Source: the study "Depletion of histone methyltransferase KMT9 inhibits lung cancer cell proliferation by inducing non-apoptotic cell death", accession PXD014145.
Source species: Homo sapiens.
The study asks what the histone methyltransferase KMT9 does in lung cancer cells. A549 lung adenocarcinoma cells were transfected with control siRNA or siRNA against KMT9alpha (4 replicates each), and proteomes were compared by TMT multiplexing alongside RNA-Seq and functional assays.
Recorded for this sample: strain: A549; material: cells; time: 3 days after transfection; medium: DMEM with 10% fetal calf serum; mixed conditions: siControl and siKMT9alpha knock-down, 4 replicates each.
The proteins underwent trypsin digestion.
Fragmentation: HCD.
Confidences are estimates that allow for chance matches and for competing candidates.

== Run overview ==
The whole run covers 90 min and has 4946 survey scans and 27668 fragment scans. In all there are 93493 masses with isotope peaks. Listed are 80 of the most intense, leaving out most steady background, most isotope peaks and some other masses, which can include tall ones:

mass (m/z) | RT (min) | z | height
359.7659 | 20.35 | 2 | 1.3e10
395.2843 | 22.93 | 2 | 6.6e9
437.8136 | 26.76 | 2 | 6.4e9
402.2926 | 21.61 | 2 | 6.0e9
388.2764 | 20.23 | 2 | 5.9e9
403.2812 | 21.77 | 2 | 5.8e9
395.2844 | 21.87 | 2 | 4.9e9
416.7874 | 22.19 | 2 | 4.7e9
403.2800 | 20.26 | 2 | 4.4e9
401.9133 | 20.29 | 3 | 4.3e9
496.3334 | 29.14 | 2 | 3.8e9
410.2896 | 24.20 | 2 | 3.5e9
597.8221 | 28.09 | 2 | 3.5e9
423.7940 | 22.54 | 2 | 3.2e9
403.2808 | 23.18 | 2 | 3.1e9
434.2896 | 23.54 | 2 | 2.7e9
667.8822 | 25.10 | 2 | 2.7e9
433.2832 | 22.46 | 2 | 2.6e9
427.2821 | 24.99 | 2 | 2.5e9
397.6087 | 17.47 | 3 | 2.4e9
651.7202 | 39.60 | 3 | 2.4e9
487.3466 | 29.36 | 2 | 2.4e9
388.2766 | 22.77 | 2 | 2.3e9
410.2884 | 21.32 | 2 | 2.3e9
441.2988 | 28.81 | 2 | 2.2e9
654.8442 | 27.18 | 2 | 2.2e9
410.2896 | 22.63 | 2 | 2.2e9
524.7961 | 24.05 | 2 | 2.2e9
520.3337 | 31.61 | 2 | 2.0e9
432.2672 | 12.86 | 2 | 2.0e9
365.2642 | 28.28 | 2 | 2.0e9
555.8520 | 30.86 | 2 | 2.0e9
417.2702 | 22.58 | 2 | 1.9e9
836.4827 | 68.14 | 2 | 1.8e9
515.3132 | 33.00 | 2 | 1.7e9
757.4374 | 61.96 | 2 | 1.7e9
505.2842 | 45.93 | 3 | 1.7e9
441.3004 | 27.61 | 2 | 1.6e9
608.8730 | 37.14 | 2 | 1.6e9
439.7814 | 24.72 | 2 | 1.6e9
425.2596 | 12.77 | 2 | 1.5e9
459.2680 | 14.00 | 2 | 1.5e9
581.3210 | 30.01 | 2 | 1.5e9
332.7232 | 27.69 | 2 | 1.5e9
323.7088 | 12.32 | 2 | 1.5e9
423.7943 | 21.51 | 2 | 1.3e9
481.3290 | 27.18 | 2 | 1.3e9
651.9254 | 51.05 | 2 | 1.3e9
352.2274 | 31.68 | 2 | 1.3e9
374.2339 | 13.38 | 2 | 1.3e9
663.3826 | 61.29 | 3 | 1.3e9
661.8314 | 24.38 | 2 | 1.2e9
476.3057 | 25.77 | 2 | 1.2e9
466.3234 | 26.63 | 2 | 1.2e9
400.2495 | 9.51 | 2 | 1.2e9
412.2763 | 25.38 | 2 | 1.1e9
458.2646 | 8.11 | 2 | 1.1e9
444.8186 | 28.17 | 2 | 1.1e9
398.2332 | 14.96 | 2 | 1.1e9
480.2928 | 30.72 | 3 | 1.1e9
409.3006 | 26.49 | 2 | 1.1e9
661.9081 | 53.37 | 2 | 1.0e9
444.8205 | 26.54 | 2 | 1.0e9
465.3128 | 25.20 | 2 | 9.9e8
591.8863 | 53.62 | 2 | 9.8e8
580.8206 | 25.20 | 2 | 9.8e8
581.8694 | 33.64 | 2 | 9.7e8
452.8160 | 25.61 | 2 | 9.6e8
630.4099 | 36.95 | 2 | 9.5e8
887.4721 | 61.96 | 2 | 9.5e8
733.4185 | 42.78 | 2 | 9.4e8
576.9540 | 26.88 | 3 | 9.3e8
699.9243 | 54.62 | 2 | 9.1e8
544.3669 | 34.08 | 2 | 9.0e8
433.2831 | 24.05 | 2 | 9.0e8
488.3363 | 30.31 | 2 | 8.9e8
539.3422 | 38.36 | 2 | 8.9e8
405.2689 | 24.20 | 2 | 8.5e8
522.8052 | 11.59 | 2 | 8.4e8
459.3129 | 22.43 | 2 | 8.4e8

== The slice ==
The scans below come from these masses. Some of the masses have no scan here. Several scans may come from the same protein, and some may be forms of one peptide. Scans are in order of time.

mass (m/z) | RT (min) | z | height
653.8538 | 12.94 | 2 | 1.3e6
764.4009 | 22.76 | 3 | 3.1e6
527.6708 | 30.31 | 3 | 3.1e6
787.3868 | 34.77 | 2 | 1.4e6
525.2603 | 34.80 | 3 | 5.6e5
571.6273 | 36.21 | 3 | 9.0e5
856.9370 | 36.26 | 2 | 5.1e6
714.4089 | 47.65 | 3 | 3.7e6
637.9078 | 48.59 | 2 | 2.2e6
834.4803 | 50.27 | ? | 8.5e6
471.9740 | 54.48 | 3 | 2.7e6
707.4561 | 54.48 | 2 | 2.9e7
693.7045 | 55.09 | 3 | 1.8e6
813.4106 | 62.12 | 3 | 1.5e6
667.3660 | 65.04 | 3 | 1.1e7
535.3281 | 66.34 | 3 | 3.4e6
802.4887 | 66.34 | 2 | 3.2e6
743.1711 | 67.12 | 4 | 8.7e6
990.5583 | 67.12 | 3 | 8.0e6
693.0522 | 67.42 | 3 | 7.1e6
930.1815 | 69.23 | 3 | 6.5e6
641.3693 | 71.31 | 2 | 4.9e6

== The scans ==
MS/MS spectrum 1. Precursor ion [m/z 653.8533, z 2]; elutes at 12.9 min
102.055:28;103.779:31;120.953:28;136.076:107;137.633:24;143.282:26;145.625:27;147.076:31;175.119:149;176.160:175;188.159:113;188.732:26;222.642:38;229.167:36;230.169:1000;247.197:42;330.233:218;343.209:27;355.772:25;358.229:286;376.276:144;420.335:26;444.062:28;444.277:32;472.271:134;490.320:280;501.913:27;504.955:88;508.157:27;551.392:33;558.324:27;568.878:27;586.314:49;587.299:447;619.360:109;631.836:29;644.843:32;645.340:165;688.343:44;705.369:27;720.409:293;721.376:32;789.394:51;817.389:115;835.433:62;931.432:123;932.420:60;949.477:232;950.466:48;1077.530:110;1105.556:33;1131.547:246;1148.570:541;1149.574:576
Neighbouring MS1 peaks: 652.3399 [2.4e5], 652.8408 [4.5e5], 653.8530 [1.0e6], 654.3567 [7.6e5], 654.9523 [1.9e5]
Matched peaks: 102.06 = Imm-E; 230.17 = whole tag; 330.23 = a1+; 358.23 = b1+; 376.28 = y1+; 444.28 = a2+; 472.27 = b2+; 490.32 = y2+; 587.30 = b3+; 619.36 = y3+; 644.84 = prec-H2O++; 645.34 = prec-NH3++; 688.34 = b4+; 720.41 = y4+; 789.39 = a5+; 817.39 = b5+; 835.43 = y5+; 931.43 = b6+; 949.48 = y6+
Suggested sequence: [TMT6plex]-QNDTENK[TMT6plex] - very high

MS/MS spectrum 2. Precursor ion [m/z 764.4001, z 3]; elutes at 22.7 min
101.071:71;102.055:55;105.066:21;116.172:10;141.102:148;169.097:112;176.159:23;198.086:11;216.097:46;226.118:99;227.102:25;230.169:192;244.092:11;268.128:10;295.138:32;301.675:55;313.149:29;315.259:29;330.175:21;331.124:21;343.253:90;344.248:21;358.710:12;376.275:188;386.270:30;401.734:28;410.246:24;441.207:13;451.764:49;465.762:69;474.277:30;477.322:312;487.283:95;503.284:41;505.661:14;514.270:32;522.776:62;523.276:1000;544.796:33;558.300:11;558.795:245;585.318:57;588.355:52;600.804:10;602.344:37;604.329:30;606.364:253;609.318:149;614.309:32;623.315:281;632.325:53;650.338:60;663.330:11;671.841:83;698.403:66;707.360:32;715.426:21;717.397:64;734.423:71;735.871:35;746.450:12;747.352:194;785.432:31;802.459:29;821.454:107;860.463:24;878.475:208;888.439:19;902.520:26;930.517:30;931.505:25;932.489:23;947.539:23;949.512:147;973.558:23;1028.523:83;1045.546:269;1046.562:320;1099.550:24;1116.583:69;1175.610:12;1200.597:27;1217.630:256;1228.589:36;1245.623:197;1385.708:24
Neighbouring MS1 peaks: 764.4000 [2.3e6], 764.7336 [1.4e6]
Matched peaks: 101.07 = Imm-Q; 102.06 = Imm-E; 141.10 = PA-CO internal; 169.10 = PA internal; 198.09 = SQ-H2O internal; 216.10 = SQ internal; 226.12 = PAG internal; 227.10 = EP internal; 230.17 = whole tag; 244.09 = QD internal; 301.68 = b3++; 313.15 = PAGS internal; 331.12 = SQD internal; 358.71 = y4-H2O++; 376.28 = y1+; 386.27 = b1+; 401.73 = b5++; 441.21 = PAGSQ internal; 465.76 = b6++; 477.32 = y2+; 514.27 = b7-H2O++; 523.28 = b7++; 558.80 = b8++; 585.32 = b3-NH3+; 588.36 = y3-H2O+; 602.34 = b3+; 606.36 = y3+; 614.31 = b9-H2O++; 623.32 = b9++; 663.33 = b10-NH3++; 671.84 = b10++; 698.40 = b4-NH3+; 707.36 = b11++; 715.43 = b4+; 717.40 = y4-NH3+; 734.42 = y4+; 735.87 = b12++; 785.43 = b5-NH3+; 802.46 = b5+; 821.45 = y5+; 860.46 = y6-H2O+; 878.48 = y6+; 902.52 = a6+; 930.52 = b6+; 931.51 = y7-H2O+; 932.49 = y7-NH3+; 949.51 = y7+; 1028.52 = b7-NH3+; 1045.55 = b7+; 1046.56 = y8+; 1099.55 = b8-NH3+; 1116.58 = b8+; 1175.61 = y9+; 1217.63 = a9+; 1228.59 = b9-NH3+; 1245.62 = b9+
Suggested sequence: [TMT6plex]-RSELSQDAEPAGSQETK[TMT6plex] - very high

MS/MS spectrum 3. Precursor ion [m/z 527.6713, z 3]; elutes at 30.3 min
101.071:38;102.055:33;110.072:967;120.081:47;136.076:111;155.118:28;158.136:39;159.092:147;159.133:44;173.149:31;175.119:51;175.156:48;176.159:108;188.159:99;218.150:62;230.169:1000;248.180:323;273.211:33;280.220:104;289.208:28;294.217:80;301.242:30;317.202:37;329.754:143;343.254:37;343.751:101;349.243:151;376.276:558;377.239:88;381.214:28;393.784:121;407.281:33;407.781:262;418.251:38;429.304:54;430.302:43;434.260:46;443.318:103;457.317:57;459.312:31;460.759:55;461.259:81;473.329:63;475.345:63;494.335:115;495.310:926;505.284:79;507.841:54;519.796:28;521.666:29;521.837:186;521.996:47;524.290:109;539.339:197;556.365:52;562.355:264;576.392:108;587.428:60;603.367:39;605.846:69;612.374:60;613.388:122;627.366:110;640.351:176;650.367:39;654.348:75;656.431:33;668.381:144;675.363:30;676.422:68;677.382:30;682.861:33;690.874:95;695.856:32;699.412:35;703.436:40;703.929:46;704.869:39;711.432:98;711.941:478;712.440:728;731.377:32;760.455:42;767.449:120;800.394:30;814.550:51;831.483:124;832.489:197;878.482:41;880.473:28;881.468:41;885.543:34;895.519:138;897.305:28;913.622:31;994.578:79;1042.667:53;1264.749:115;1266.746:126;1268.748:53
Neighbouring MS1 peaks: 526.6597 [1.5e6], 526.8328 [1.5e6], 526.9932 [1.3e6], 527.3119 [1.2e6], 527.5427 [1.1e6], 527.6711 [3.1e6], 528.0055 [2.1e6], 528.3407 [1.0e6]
Matched peaks: 101.07 = Imm-Q; 102.06 = Imm-E; 136.08 = Imm-Y; 230.17 = whole tag; 294.22 = b1++; 343.75 = b2++; 376.28 = y1+; 407.78 = b3++; 457.32 = b4++; 521.67 = prec-H2O+++; 521.84 = b5++; 522.00 = prec-NH3+++; 539.34 = y2+; 587.43 = b1+; 603.37 = b6++; 650.37 = y3-H2O+; 668.38 = y3+; 767.45 = y4+; 814.55 = b3+; 878.48 = y5-NH3+; 913.62 = b4+; 994.58 = y6+; 1042.67 = b5+
Suggested sequence: [TMT6plex]-K[TMT6plex]VQVEYK[TMT6plex] - very high

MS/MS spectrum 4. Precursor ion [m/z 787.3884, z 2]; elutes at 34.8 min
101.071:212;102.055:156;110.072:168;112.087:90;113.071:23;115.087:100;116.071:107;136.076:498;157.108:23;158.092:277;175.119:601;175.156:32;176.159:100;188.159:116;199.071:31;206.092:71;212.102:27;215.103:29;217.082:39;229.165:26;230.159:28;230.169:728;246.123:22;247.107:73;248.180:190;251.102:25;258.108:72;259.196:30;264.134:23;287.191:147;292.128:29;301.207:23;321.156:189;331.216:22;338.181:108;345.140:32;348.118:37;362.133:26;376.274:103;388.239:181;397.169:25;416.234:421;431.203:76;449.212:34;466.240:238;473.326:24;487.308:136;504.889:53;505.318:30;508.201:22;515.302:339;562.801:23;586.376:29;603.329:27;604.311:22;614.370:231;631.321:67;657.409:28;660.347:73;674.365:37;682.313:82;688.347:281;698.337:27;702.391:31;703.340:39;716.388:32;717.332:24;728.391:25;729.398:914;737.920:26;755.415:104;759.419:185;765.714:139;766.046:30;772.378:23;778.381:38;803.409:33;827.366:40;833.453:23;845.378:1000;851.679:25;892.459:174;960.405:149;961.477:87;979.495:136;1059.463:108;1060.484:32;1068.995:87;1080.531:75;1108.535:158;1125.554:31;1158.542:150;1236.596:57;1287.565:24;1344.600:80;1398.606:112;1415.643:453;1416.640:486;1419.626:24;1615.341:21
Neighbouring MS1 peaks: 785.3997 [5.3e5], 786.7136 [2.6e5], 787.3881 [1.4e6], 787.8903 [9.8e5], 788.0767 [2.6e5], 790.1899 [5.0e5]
Matched peaks: 101.07 = Imm-Q; 102.06 = Imm-E; 112.09 = Imm-R-NH3; 136.08 = Imm-Y; 157.11 = y1-H2O+; 158.09 = y1-NH3+; 175.12 = y1+; 199.07 = SE-H2O internal; 215.10 = VD internal; 217.08 = SE internal; 230.17 = whole tag; 251.10 = YS internal; 258.11 = EQ internal; 259.20 = a1+; 264.13 = QY-CO internal; 287.19 = b1+; 292.13 = QY internal; 321.16 = y2-NH3+; 338.18 = y2+; 345.14 = SEQ internal; 388.24 = a2+; 416.23 = b2+; 449.21 = y3-NH3+; 466.24 = y3+; 487.31 = a3+; 508.20 = YSEQ internal; 515.30 = b3+; 586.38 = a4+; 614.37 = b4+; 682.31 = y5+; 729.40 = b5+; 778.38 = prec-H2O++; 827.37 = y6-H2O+; 845.38 = y6+; 892.46 = b6+; 960.41 = y7+; 961.48 = b7-H2O+; 979.50 = b7+; 1059.46 = y8+; 1108.54 = b8+; 1158.54 = y9+; 1236.60 = b9+
Suggested sequence: [TMT6plex]-GEVVDYSEQYR - very high

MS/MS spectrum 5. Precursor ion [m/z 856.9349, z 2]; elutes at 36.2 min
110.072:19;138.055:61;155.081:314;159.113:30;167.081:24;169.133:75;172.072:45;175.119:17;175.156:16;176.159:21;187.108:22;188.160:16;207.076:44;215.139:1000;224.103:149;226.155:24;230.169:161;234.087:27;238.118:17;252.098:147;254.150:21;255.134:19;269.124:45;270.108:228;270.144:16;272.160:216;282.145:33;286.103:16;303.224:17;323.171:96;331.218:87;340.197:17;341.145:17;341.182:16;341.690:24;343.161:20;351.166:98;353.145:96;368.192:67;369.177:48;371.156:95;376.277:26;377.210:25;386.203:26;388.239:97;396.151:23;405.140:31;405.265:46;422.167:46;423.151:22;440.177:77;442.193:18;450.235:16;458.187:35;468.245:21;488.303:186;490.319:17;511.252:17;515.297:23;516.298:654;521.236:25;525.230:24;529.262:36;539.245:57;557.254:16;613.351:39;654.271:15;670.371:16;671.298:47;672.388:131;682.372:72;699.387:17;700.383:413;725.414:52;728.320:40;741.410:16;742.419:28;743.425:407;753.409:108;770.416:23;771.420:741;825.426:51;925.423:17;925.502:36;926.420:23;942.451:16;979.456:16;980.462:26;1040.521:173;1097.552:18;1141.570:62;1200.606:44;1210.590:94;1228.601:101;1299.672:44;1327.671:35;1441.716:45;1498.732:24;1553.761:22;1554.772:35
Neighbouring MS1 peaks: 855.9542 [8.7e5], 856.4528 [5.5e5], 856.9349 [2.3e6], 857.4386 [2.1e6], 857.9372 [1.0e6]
Matched peaks: 155.08 = PG internal; 159.11 = SV-CO internal; 172.07 = NG internal; 187.11 = SV internal; 215.14 = y2+; 230.17 = whole tag; 254.15 = y3-H2O+; 269.12 = NGP internal; 270.11 = PGD internal; 272.16 = y3+; 303.22 = a1+; 331.22 = b1+; 341.15 = APGD internal; 368.19 = y4-H2O+; 369.18 = y4-NH3+; 371.16 = PGDT internal; 386.20 = y4+; 388.24 = b2+; 458.19 = PGDTS internal; 468.25 = y5-NH3+; 488.30 = a3+; 516.30 = b3+; 525.23 = PSAPGD internal; 557.25 = PGDTSV internal; 613.35 = b4+; 672.39 = a5+; 682.37 = b5-H2O+; 700.38 = b5+; 743.43 = a6+; 753.41 = b6-H2O+; 771.42 = b6+; 925.42 = y10-NH3+; 925.50 = b8+; 942.45 = y10+; 1040.52 = b9+; 1141.57 = b10+; 1200.61 = a11+; 1210.59 = b11-H2O+; 1228.60 = b11+; 1299.67 = a12+; 1327.67 = b12+; 1441.72 = b13+; 1498.73 = b14+
Suggested sequence: [TMT6plex]-TGQPSAPGDTSVNGPV - very high

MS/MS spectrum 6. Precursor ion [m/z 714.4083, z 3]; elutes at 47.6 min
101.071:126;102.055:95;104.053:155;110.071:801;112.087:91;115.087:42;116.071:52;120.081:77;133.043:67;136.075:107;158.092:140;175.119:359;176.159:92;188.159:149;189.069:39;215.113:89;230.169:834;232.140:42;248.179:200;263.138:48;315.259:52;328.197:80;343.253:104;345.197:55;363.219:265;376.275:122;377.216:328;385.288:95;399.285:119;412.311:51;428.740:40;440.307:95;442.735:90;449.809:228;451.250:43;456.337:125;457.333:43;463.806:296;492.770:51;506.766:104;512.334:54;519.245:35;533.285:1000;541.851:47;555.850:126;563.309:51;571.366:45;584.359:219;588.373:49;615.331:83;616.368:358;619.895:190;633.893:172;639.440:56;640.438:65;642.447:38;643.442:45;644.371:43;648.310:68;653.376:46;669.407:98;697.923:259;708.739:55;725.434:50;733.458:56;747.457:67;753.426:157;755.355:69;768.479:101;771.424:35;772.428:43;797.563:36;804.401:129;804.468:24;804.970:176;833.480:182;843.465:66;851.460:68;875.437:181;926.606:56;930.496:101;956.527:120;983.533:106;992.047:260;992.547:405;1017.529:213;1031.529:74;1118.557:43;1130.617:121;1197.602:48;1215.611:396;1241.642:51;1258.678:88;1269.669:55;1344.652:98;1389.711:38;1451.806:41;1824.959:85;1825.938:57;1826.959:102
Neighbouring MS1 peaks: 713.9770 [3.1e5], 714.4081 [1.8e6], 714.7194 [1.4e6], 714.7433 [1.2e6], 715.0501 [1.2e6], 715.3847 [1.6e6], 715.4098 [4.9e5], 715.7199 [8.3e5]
Matched peaks: 102.06 = Imm-E; 104.05 = Imm-M; 112.09 = Imm-R-NH3; 158.09 = y1-NH3+; 175.12 = y1+; 215.11 = y2-NH3+; 230.17 = whole tag; 232.14 = y2+; 328.20 = y3-NH3+; 399.29 = b3++; 412.31 = a2+; 440.31 = b2+; 463.81 = b4++; 512.33 = b5++; 533.29 = y5+; 555.85 = b6++; 584.36 = b7++; 633.89 = b8++; 648.31 = y6+; 669.41 = b9++; 697.92 = b10++; 708.74 = prec-NH3+++; 747.46 = b11++; 797.56 = b3+; 804.40 = y8+; 804.97 = b12++; 833.48 = b13++; 851.46 = y15++; 875.44 = y9+; 926.61 = b4+; 1031.53 = y11+; 1118.56 = y12+; 1197.60 = y13-H2O+; 1215.61 = y13+; 1344.65 = y14+
Suggested sequence: [TMT6plex]-PLK[TMT6plex]EPSGVAGVDGMLGR - very high

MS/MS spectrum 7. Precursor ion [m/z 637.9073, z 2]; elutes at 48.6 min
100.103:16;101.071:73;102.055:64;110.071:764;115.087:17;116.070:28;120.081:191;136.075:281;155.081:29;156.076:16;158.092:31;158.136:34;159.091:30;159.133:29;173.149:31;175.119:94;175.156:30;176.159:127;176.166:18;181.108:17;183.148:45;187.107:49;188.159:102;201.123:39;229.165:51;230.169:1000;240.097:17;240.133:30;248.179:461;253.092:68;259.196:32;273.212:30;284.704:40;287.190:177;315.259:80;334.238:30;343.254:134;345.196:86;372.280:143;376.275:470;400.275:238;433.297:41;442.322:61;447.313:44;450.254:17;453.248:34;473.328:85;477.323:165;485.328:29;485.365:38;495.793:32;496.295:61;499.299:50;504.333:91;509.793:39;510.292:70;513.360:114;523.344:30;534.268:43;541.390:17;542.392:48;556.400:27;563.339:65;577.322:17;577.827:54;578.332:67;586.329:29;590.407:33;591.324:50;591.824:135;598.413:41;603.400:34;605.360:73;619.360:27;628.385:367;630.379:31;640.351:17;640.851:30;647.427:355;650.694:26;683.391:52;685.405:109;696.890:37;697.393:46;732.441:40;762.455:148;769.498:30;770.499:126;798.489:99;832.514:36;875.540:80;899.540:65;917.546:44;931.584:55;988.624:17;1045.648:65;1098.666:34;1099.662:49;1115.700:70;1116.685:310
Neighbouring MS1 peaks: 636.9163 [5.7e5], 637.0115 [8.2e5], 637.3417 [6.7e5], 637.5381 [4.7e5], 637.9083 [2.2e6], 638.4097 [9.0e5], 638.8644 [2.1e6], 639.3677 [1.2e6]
Matched peaks: 230.17 = whole tag; 259.20 = a1+; 287.19 = b1+; 372.28 = a2+; 376.28 = y1+; 400.28 = b2+; 477.32 = y2+; 485.37 = a3+; 513.36 = b3+; 590.41 = y3+; 628.39 = b4+; 647.43 = y4+; 685.41 = b5+; 762.46 = y5+; 770.50 = a6+; 798.49 = b6+; 875.54 = y6+; 899.54 = b7+; 988.62 = y7+
Suggested sequence: [TMT6plex]-GLIDGLTK[TMT6plex] - very high

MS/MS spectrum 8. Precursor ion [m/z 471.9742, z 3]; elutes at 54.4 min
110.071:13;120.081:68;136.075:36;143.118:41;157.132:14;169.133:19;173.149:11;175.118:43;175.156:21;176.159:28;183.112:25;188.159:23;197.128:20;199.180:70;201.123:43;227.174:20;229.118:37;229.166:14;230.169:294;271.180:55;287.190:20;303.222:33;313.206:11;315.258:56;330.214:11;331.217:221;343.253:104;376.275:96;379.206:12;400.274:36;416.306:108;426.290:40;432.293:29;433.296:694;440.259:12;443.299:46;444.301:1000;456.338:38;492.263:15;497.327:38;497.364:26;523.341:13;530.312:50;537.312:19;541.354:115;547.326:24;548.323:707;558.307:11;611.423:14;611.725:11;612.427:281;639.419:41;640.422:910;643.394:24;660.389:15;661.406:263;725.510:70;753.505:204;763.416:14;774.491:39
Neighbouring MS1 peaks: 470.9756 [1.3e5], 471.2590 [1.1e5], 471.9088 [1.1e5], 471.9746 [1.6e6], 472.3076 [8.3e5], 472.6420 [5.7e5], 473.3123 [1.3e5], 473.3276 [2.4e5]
Matched peaks: 169.13 = PV-CO internal; 197.13 = PV internal; 199.18 = IL-CO internal; 201.12 = LD-CO internal; 227.17 = IL internal; 229.12 = LD internal; 230.17 = whole tag; 303.22 = a1+; 331.22 = b1+; 376.28 = y1+; 416.31 = a2+; 426.29 = b2-H2O+; 433.30 = y2+; 444.30 = b2+; 523.34 = b3-H2O+; 530.31 = y3-H2O+; 541.35 = b3+; 548.32 = y3+; 612.43 = a4+; 640.42 = b4+; 643.39 = y4-H2O+; 661.41 = y4+; 725.51 = a5+; 753.51 = b5+; 774.49 = y5+
Suggested sequence: [TMT6plex]-TIPVILDGK[TMT6plex] - very high

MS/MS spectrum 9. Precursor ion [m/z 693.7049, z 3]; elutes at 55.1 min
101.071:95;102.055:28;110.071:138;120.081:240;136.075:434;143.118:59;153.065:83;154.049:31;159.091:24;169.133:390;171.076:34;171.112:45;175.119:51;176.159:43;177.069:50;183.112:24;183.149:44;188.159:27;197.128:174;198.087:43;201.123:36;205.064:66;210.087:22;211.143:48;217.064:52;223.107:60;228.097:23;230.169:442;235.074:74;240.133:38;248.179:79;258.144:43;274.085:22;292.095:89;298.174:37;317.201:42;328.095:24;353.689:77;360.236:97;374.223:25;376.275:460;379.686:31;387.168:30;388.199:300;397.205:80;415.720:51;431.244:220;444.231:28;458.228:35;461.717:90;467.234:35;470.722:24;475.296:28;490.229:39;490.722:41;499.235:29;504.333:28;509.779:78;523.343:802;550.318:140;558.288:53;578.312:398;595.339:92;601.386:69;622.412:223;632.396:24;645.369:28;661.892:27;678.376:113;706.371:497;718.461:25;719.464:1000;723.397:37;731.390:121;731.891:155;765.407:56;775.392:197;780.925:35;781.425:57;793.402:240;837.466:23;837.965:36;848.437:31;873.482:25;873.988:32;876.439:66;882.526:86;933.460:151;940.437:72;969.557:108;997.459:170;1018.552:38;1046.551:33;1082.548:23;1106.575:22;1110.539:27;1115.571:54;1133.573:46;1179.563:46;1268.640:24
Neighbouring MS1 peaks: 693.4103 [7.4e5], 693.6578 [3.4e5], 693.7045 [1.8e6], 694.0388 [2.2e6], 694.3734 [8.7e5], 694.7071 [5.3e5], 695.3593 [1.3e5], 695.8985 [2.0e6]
Matched peaks: 101.07 = Imm-Q; 120.08 = Imm-F; 136.08 = Imm-Y; 143.12 = GL-CO internal; 169.13 = PV-CO internal; 171.11 = GL internal; 177.07 = M[Oxidation]G-CO internal; 183.11 = LS-H2O internal; 197.13 = PV internal; 201.12 = LS internal; 205.06 = M[Oxidation]G internal; 217.06 = SM[Oxidation]-H2O internal; 230.17 = whole tag; 235.07 = SM[Oxidation] internal; 240.13 = GLS-H2O internal; 258.14 = GLS internal; 274.09 = SM[Oxidation]G-H2O internal; 292.10 = SM[Oxidation]G internal; 317.20 = b1+; 360.24 = y4++; 374.22 = b2+; 376.28 = y1+; 431.24 = b3+; 523.34 = y2+; 550.32 = a4+; 578.31 = b4+; 622.41 = y3+; 678.38 = a5+; 706.37 = b5+; 719.46 = y4+; 765.41 = a6+; 775.39 = b6-H2O+; 793.40 = b6+; 876.44 = b7-CH4SO+; 882.53 = y5+; 933.46 = b8-CH4SO+; 940.44 = b7+; 969.56 = y6+; 997.46 = b8+; 1046.55 = b9-CH4SO+; 1082.55 = a9+; 1110.54 = b9+; 1133.57 = b10-CH4SO+; 1179.56 = b10-H2O+
Suggested sequence: [TMT6plex]-SGGFQSM[Oxidation]GLSYPVFK[TMT6plex] - very high

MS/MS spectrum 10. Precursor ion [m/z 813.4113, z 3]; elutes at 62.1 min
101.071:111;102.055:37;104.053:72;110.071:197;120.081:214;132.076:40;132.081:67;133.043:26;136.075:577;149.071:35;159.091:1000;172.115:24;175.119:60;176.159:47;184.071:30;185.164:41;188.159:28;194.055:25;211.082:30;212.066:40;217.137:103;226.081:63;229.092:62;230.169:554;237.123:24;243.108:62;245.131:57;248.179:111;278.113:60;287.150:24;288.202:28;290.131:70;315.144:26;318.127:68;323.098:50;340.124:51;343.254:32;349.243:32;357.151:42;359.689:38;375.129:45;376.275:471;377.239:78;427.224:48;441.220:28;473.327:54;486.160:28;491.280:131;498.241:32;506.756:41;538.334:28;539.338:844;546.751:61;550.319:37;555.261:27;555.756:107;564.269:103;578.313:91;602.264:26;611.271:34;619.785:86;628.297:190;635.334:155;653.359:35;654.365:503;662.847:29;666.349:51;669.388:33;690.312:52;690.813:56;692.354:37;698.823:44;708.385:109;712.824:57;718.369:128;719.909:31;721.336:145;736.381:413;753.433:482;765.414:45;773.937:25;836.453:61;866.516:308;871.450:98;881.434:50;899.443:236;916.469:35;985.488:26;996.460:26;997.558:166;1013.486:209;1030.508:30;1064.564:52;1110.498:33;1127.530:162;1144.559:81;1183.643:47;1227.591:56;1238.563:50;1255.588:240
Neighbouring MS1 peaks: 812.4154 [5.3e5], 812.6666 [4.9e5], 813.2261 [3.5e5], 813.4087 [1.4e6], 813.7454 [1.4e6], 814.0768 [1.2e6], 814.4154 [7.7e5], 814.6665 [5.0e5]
Matched peaks: 101.07 = Imm-Q; 104.05 = Imm-M; 120.08 = Imm-F; 136.08 = Imm-Y; 159.09 = Imm-W; 217.14 = MI-CO internal; 229.09 = NN internal; 230.17 = whole tag; 243.11 = NQ internal; 245.13 = MI internal; 278.11 = YN internal; 287.15 = QW-CO internal; 290.13 = WM-CO internal; 315.14 = QW internal; 318.13 = WM internal; 349.24 = a1+; 357.15 = NNQ internal; 376.28 = y1+; 377.24 = b1+; 491.28 = b2+; 539.34 = y2+; 550.32 = a3+; 578.31 = b3+; 635.33 = b4+; 654.37 = y3+; 708.39 = a5+; 718.37 = b5-H2O+; 736.38 = b5+; 753.43 = y4+; 866.52 = y5+; 871.45 = a6+; 881.43 = b6-H2O+; 899.44 = b6+; 985.49 = a7+; 996.46 = b7-NH3+; 997.56 = y6+; 1013.49 = b7+; 1110.50 = b8-NH3+; 1127.53 = b8+; 1183.64 = y7+; 1227.59 = a9+; 1238.56 = b9-NH3+; 1255.59 = b9+
Suggested sequence: [TMT6plex]-FNSGTYNNQWMIVDYK[TMT6plex] - very high

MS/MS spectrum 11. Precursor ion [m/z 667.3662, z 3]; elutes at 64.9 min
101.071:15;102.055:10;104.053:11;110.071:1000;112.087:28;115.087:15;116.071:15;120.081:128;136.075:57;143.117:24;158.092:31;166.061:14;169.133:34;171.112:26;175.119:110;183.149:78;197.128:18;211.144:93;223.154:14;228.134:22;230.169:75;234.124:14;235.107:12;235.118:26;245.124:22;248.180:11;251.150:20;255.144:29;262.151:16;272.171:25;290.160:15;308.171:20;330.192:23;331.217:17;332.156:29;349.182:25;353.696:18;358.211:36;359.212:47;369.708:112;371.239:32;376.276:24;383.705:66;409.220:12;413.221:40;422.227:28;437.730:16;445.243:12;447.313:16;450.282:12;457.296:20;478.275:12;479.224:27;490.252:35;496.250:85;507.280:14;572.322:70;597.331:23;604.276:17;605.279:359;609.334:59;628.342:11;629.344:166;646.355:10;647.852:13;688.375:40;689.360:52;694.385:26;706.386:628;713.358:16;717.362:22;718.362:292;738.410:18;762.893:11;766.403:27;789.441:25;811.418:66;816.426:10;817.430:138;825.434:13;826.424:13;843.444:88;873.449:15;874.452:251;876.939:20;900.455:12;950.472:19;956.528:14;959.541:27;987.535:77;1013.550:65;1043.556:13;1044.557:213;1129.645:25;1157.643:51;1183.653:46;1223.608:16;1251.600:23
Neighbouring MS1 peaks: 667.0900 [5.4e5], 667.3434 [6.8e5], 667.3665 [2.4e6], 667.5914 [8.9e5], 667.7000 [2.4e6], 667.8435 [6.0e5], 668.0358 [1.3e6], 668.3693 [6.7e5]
Matched peaks: 102.06 = Imm-E; 104.05 = Imm-M; 110.07 = Imm-H; 112.09 = Imm-R-NH3; 120.08 = Imm-F; 143.12 = GL-CO internal; 158.09 = y1-NH3+; 171.11 = GL internal; 175.12 = y1+; 183.15 = PL-CO internal; 211.14 = PL internal; 223.15 = LH-CO internal; 228.13 = GLG internal; 230.17 = whole tag; 235.11 = FS internal; 235.12 = HP internal; 245.12 = y2-NH3+; 251.15 = LH internal; 262.15 = y2+; 308.17 = GLH internal; 331.22 = a1+; 332.16 = y3-NH3+; 349.18 = y3+; 353.70 = y6++; 358.21 = PLF internal; 359.21 = b1+; 413.22 = y7-H2O++; 422.23 = y7++; 445.24 = PLFS internal; 479.22 = y4-NH3+; 490.25 = b2+; 496.25 = y4+; 507.28 = y9++; 605.28 = b3+; 609.33 = y5+; 647.85 = b10++; 688.38 = y6-H2O+; 689.36 = y6-NH3+; 706.39 = y6+; 718.36 = b4+; 789.44 = a5+; 817.43 = b5+; 825.43 = y7-H2O+; 826.42 = y7-NH3+; 843.44 = y7+; 874.45 = b6+; 956.53 = y8+; 959.54 = a7+; 987.54 = b7+; 1013.55 = y9+; 1044.56 = b8+; 1129.65 = a9+; 1157.64 = b9+; 1183.65 = y11+
Suggested sequence: [TMT6plex]-EMDLVGLGLHPLFSSR - very high

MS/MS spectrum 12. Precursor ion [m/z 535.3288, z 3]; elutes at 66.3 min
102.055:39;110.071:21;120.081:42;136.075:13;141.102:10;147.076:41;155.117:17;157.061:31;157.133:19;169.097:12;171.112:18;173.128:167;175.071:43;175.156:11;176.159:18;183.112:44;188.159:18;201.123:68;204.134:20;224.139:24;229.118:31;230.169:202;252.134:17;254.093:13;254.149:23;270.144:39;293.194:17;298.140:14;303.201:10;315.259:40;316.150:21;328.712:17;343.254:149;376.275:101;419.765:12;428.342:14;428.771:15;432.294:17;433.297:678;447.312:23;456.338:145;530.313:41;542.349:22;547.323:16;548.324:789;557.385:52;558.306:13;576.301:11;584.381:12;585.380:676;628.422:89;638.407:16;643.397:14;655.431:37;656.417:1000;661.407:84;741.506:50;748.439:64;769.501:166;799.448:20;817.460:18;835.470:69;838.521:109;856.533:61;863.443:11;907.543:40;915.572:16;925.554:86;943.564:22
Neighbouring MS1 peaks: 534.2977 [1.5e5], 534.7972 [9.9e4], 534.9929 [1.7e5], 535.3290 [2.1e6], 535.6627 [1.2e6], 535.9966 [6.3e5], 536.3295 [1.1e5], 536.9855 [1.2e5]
Matched peaks: 102.06 = Imm-E; 147.08 = SS-CO internal; 157.06 = SS-H2O internal; 173.13 = IS-CO internal; 175.07 = SS internal; 183.11 = IS-H2O internal; 201.12 = IS internal; 229.12 = LD internal; 230.17 = whole tag; 298.14 = SLD-H2O internal; 315.26 = a1+; 316.15 = SLD internal; 343.25 = b1+; 376.28 = y1+; 428.34 = a2+; 433.30 = y2+; 456.34 = b2+; 530.31 = y3-H2O+; 548.32 = y3+; 557.39 = a3+; 585.38 = b3+; 628.42 = a4+; 638.41 = b4-H2O+; 643.40 = y4-H2O+; 656.42 = b4+; 661.41 = y4+; 741.51 = a5+; 748.44 = y5+; 769.50 = b5+; 817.46 = y6-H2O+; 835.47 = y6+; 838.52 = b6-H2O+; 856.53 = b6+; 915.57 = a7+; 925.55 = b7-H2O+; 943.56 = b7+
Suggested sequence: [TMT6plex]-LLEAISSLDGK[TMT6plex] - very high

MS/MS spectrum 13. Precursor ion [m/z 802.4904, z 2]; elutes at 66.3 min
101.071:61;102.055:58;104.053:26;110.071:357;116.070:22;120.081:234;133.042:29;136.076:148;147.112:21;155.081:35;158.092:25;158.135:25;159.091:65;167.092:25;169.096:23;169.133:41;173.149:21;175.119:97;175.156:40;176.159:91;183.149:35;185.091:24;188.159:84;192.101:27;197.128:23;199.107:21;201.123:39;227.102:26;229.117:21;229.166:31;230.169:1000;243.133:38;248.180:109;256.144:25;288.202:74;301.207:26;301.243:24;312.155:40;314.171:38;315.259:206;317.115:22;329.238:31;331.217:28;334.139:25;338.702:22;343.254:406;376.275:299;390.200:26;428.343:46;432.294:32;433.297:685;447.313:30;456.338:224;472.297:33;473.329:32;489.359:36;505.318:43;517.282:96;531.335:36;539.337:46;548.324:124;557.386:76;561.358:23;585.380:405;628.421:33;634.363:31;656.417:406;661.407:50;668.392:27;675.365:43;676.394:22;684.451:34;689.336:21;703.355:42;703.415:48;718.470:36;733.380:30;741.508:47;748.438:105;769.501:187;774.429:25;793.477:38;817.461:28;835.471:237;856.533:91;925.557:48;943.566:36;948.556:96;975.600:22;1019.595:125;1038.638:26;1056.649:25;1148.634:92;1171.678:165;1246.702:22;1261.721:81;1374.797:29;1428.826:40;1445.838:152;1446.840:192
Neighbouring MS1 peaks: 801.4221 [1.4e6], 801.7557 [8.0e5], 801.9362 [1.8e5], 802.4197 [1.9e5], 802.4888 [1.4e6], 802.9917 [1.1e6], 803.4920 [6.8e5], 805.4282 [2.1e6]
Same neutral mass as scan 12, in a different charge state and at about the same time. The peaks in common include scan 12's b6+, b7+, y1+, y2+, y3+, y4+, y5+ and y6+.
Matched peaks: 102.06 = Imm-E; 201.12 = IS internal; 229.12 = LD internal; 230.17 = whole tag; 243.13 = LE internal; 314.17 = LEA internal; 315.26 = a1+; 343.25 = b1+; 376.28 = y1+; 428.34 = a2+; 433.30 = y2+; 456.34 = b2+; 548.32 = y3+; 557.39 = a3+; 585.38 = b3+; 628.42 = a4+; 656.42 = b4+; 661.41 = y4+; 741.51 = a5+; 748.44 = y5+; 769.50 = b5+; 793.48 = prec-H2O++; 817.46 = y6-H2O+; 835.47 = y6+; 856.53 = b6+; 925.56 = b7-H2O+; 943.57 = b7+; 948.56 = y7+; 1019.60 = y8+; 1038.64 = b8-H2O+; 1056.65 = b8+; 1148.63 = y9+; 1171.68 = b9+; 1261.72 = y10+
Suggested sequence: [TMT6plex]-LLEAISSLDGK[TMT6plex] - very high

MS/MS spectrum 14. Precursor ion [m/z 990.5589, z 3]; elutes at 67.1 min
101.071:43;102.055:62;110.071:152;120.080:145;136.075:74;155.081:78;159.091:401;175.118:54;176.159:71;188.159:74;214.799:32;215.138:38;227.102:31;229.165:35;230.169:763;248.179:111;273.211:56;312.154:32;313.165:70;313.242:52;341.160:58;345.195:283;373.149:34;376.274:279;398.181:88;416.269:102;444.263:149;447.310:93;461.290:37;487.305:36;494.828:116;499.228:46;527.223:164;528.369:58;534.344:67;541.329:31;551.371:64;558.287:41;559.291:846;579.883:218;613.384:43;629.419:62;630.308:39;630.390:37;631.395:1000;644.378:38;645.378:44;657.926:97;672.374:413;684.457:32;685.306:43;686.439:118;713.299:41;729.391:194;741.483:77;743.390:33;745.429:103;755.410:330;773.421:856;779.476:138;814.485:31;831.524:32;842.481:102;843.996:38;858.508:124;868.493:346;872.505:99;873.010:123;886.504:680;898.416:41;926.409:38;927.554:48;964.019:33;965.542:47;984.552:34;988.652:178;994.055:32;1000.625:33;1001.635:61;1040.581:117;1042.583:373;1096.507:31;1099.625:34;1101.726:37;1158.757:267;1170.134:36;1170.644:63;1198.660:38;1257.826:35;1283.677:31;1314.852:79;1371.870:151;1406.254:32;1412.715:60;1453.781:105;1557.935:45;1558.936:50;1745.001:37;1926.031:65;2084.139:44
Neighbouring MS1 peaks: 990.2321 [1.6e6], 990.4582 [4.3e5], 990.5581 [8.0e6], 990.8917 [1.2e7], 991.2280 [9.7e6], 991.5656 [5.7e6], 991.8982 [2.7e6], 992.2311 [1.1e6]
Matched peaks: 102.06 = Imm-E; 155.08 = PG internal; 159.09 = Imm-W; 215.14 = LT internal; 230.17 = whole tag; 341.16 = PGW internal; 345.20 = b1+; 373.15 = WGE internal; 376.27 = y1+; 398.18 = PGWG internal; 416.27 = a2+; 444.26 = b2+; 447.31 = y2+; 494.83 = y5++; 527.22 = PGWGE internal; 528.37 = GLK[TMT6plex] internal; 534.34 = y3+; 551.37 = y6++; 559.29 = b3+; 579.88 = y7++; 613.38 = y4-H2O+; 629.42 = y8++; 631.40 = y4+; 644.38 = a4+; 657.93 = y9++; 672.37 = b4+; 686.44 = y10++; 713.30 = PGWGEW internal; 745.43 = a5+; 755.41 = b5-H2O+; 773.42 = b5+; 779.48 = y11++; 844.00 = y12++; 858.51 = a6+; 868.49 = b6-H2O+; 872.51 = y13++; 873.01 = y13++ M+1; 886.50 = b6+; 965.54 = y14++; 984.55 = prec-H2O+++; 988.65 = y5+; 994.06 = y15++; 1040.58 = b8+; 1042.58 = y16++; 1101.73 = y6+; 1158.76 = y7+; 1170.13 = b18++; 1170.64 = b18++ M+1; 1257.83 = y8+; 1283.68 = b10+; 1314.85 = y9+; 1371.87 = y10+; 1412.72 = b11+; 1557.94 = y11+; 1558.94 = y11+ M+1; 2084.14 = y16+
Suggested sequence: [TMT6plex]-DVDLTLPGWGEWGGVGLK[TMT6plex]PSAK[TMT6plex] - very high

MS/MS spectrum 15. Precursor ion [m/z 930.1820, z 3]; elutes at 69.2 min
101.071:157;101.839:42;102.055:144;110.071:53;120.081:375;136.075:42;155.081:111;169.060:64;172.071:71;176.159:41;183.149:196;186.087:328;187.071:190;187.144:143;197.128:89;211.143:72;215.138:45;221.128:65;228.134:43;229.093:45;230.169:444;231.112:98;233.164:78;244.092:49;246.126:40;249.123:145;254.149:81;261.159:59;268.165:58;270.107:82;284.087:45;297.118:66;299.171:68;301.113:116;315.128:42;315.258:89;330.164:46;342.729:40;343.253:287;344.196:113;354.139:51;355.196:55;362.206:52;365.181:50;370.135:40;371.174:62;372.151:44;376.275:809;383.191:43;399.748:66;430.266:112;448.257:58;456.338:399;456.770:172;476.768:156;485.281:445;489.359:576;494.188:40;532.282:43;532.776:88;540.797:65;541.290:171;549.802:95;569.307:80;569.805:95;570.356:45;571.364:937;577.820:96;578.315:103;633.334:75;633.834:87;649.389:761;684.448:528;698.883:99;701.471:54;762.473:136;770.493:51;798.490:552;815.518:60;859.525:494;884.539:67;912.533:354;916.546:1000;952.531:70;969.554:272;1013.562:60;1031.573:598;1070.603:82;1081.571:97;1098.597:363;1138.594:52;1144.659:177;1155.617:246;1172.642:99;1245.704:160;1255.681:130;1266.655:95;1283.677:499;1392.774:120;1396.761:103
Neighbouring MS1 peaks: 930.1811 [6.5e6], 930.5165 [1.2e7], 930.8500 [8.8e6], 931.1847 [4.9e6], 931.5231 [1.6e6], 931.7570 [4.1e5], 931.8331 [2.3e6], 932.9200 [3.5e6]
Matched peaks: 101.07 = Imm-Q; 102.06 = Imm-E; 120.08 = Imm-F; 155.08 = GP internal; 169.06 = GE-H2O internal; 172.07 = NG internal; 183.15 = PL-CO internal; 186.09 = GQ internal; 187.07 = GE internal; 187.14 = TI-CO internal; 197.13 = TI-H2O internal; 211.14 = PL internal; 215.14 = TI internal; 221.13 = FT-CO internal; 228.13 = LN internal; 229.09 = NN internal; 230.17 = whole tag; 231.11 = FT-H2O internal; 233.16 = IF-CO internal; 244.09 = GEG internal; 249.12 = FT internal; 261.16 = IF internal; 268.17 = GPL internal; 270.11 = DGP internal; 297.12 = EGQ-H2O internal; 299.17 = GQI internal; 301.11 = NGE internal; 315.13 = EGQ internal; 315.26 = a1+; 330.16 = TID internal; 343.25 = b1+; 344.20 = IFT-H2O internal; 362.21 = IFT internal; 371.17 = PLC[Carbamidomethyl] internal; 372.15 = GEGQ internal; 376.28 = y1+; 383.19 = IDGP internal; 430.27 = y5++; 456.34 = b2+; 489.36 = y2+; 571.36 = b3+; 649.39 = y3+; 684.45 = b4+; 762.47 = y4+; 770.49 = a5+; 798.49 = b5+; 859.53 = y5+; 884.54 = a6+; 912.53 = b6+; 916.55 = y6+; 952.53 = b7-NH3+; 969.55 = b7+; 1013.56 = y7-H2O+; 1031.57 = y7+; 1070.60 = a8+; 1081.57 = b8-NH3+; 1098.60 = b8+; 1138.59 = b9-NH3+; 1144.66 = y8+; 1155.62 = b9+; 1245.70 = y9+; 1255.68 = a10+; 1266.66 = b10-NH3+; 1283.68 = b10+; 1392.77 = y10+; 1396.76 = b11+
Suggested sequence: [TMT6plex]-LIDLNNGEGQIFTIDGPLC[Carbamidomethyl]LK[TMT6plex] - very high

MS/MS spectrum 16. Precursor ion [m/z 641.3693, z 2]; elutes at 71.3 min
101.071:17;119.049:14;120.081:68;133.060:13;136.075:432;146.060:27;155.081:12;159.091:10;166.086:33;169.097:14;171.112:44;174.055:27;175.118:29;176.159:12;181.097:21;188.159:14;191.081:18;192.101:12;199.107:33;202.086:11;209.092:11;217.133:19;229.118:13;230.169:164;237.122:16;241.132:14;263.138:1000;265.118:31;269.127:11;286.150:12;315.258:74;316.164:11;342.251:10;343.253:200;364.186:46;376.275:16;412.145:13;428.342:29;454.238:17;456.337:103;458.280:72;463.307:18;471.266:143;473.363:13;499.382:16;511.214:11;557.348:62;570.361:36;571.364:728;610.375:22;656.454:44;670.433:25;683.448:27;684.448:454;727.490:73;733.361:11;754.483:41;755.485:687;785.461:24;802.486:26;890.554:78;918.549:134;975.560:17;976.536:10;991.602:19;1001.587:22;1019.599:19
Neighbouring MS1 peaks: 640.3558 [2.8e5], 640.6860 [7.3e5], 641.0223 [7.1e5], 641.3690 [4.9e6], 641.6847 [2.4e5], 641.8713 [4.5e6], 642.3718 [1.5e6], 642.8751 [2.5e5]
Matched peaks: 120.08 = Imm-F; 136.08 = Imm-Y; 166.09 = y1+; 171.11 = TP-CO internal; 181.10 = TP-H2O internal; 199.11 = TP internal; 229.12 = ID internal; 230.17 = whole tag; 237.12 = YT-CO internal; 263.14 = y2+; 265.12 = YT internal; 315.26 = a1+; 343.25 = b1+; 364.19 = y3+; 428.34 = a2+; 456.34 = b2+; 571.36 = b3+; 656.45 = a4+; 684.45 = b4+; 727.49 = a5+; 755.49 = b5+; 890.55 = a6+; 918.55 = b6+; 991.60 = a7+; 1001.59 = b7-H2O+; 1019.60 = b7+
Suggested sequence: [TMT6plex]-LIDLAYTPF - very high

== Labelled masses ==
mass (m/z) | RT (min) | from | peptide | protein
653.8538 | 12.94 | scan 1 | [TMT6plex]-QNDTENK[TMT6plex] | ITPR3
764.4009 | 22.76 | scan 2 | [TMT6plex]-RSELSQDAEPAGSQETK[TMT6plex] | UTP14A
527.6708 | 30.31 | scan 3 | [TMT6plex]-K[TMT6plex]VQVEYK[TMT6plex] | HSPA8 (or a close relative)
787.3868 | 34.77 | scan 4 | [TMT6plex]-GEVVDYSEQYR | KAT6A
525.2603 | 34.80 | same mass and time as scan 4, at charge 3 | [TMT6plex]-GEVVDYSEQYR | KAT6A
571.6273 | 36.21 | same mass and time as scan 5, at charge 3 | [TMT6plex]-TGQPSAPGDTSVNGPV | PPP6R3
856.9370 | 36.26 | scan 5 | [TMT6plex]-TGQPSAPGDTSVNGPV | PPP6R3
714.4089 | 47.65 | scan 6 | [TMT6plex]-PLK[TMT6plex]EPSGVAGVDGMLGR | DDX54
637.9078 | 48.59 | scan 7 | [TMT6plex]-GLIDGLTK[TMT6plex] | KAT6A (or a close relative)
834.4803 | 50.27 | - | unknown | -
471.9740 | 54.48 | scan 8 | [TMT6plex]-TIPVILDGK[TMT6plex] | DDX54
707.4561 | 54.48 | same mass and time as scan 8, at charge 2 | [TMT6plex]-TIPVILDGK[TMT6plex] | DDX54
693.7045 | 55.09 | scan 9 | [TMT6plex]-SGGFQSM[Oxidation]GLSYPVFK[TMT6plex] | DDX54
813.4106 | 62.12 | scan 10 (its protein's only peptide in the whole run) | [TMT6plex]-FNSGTYNNQWMIVDYK[TMT6plex] | PLBD2 (rests on one peptide)
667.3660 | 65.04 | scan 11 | [TMT6plex]-EMDLVGLGLHPLFSSR | DDX54
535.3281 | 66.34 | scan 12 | [TMT6plex]-LLEAISSLDGK[TMT6plex] | UTP14A
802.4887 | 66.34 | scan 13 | [TMT6plex]-LLEAISSLDGK[TMT6plex] | UTP14A
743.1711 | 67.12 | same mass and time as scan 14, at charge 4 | [TMT6plex]-DVDLTLPGWGEWGGVGLK[TMT6plex]PSAK[TMT6plex] | UTP14A (or a close relative)
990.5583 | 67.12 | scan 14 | [TMT6plex]-DVDLTLPGWGEWGGVGLK[TMT6plex]PSAK[TMT6plex] | UTP14A (or a close relative)
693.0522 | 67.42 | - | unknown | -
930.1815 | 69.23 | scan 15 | [TMT6plex]-LIDLNNGEGQIFTIDGPLC[Carbamidomethyl]LK[TMT6plex] | INTS14
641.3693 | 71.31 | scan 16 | [TMT6plex]-LIDLAYTPF | INTS14

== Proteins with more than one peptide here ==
- Scans 2, 12, 13 and 14: 3 peptides of U3 small nucleolar RNA-associated protein 14 homolog A (UTP14A, Q9BVJ6). These scans cover residues 46-56, 433-449 and 623-644 of its 771 residues. 1 of the peptides could also come from a close relative.
- Scans 4 and 7: 2 peptides of Histone acetyltransferase KAT6A (KAT6A, Q92794). These scans cover residues 408-415 and 428-438 of its 2004 residues. 1 of the peptides could also come from a close relative.
- Scans 6, 8, 9 and 11: 4 peptides of ATP-dependent RNA helicase DDX54 (DDX54, Q8TDD1). These scans cover residues 95-109, 126-134, 466-482 and 536-551 of its 881 residues.
- Scans 15 and 16: 2 peptides of Integrator complex subunit 14 (INTS14, Q96SY0). These scans cover residues 175-195 and 204-212 of its 518 residues.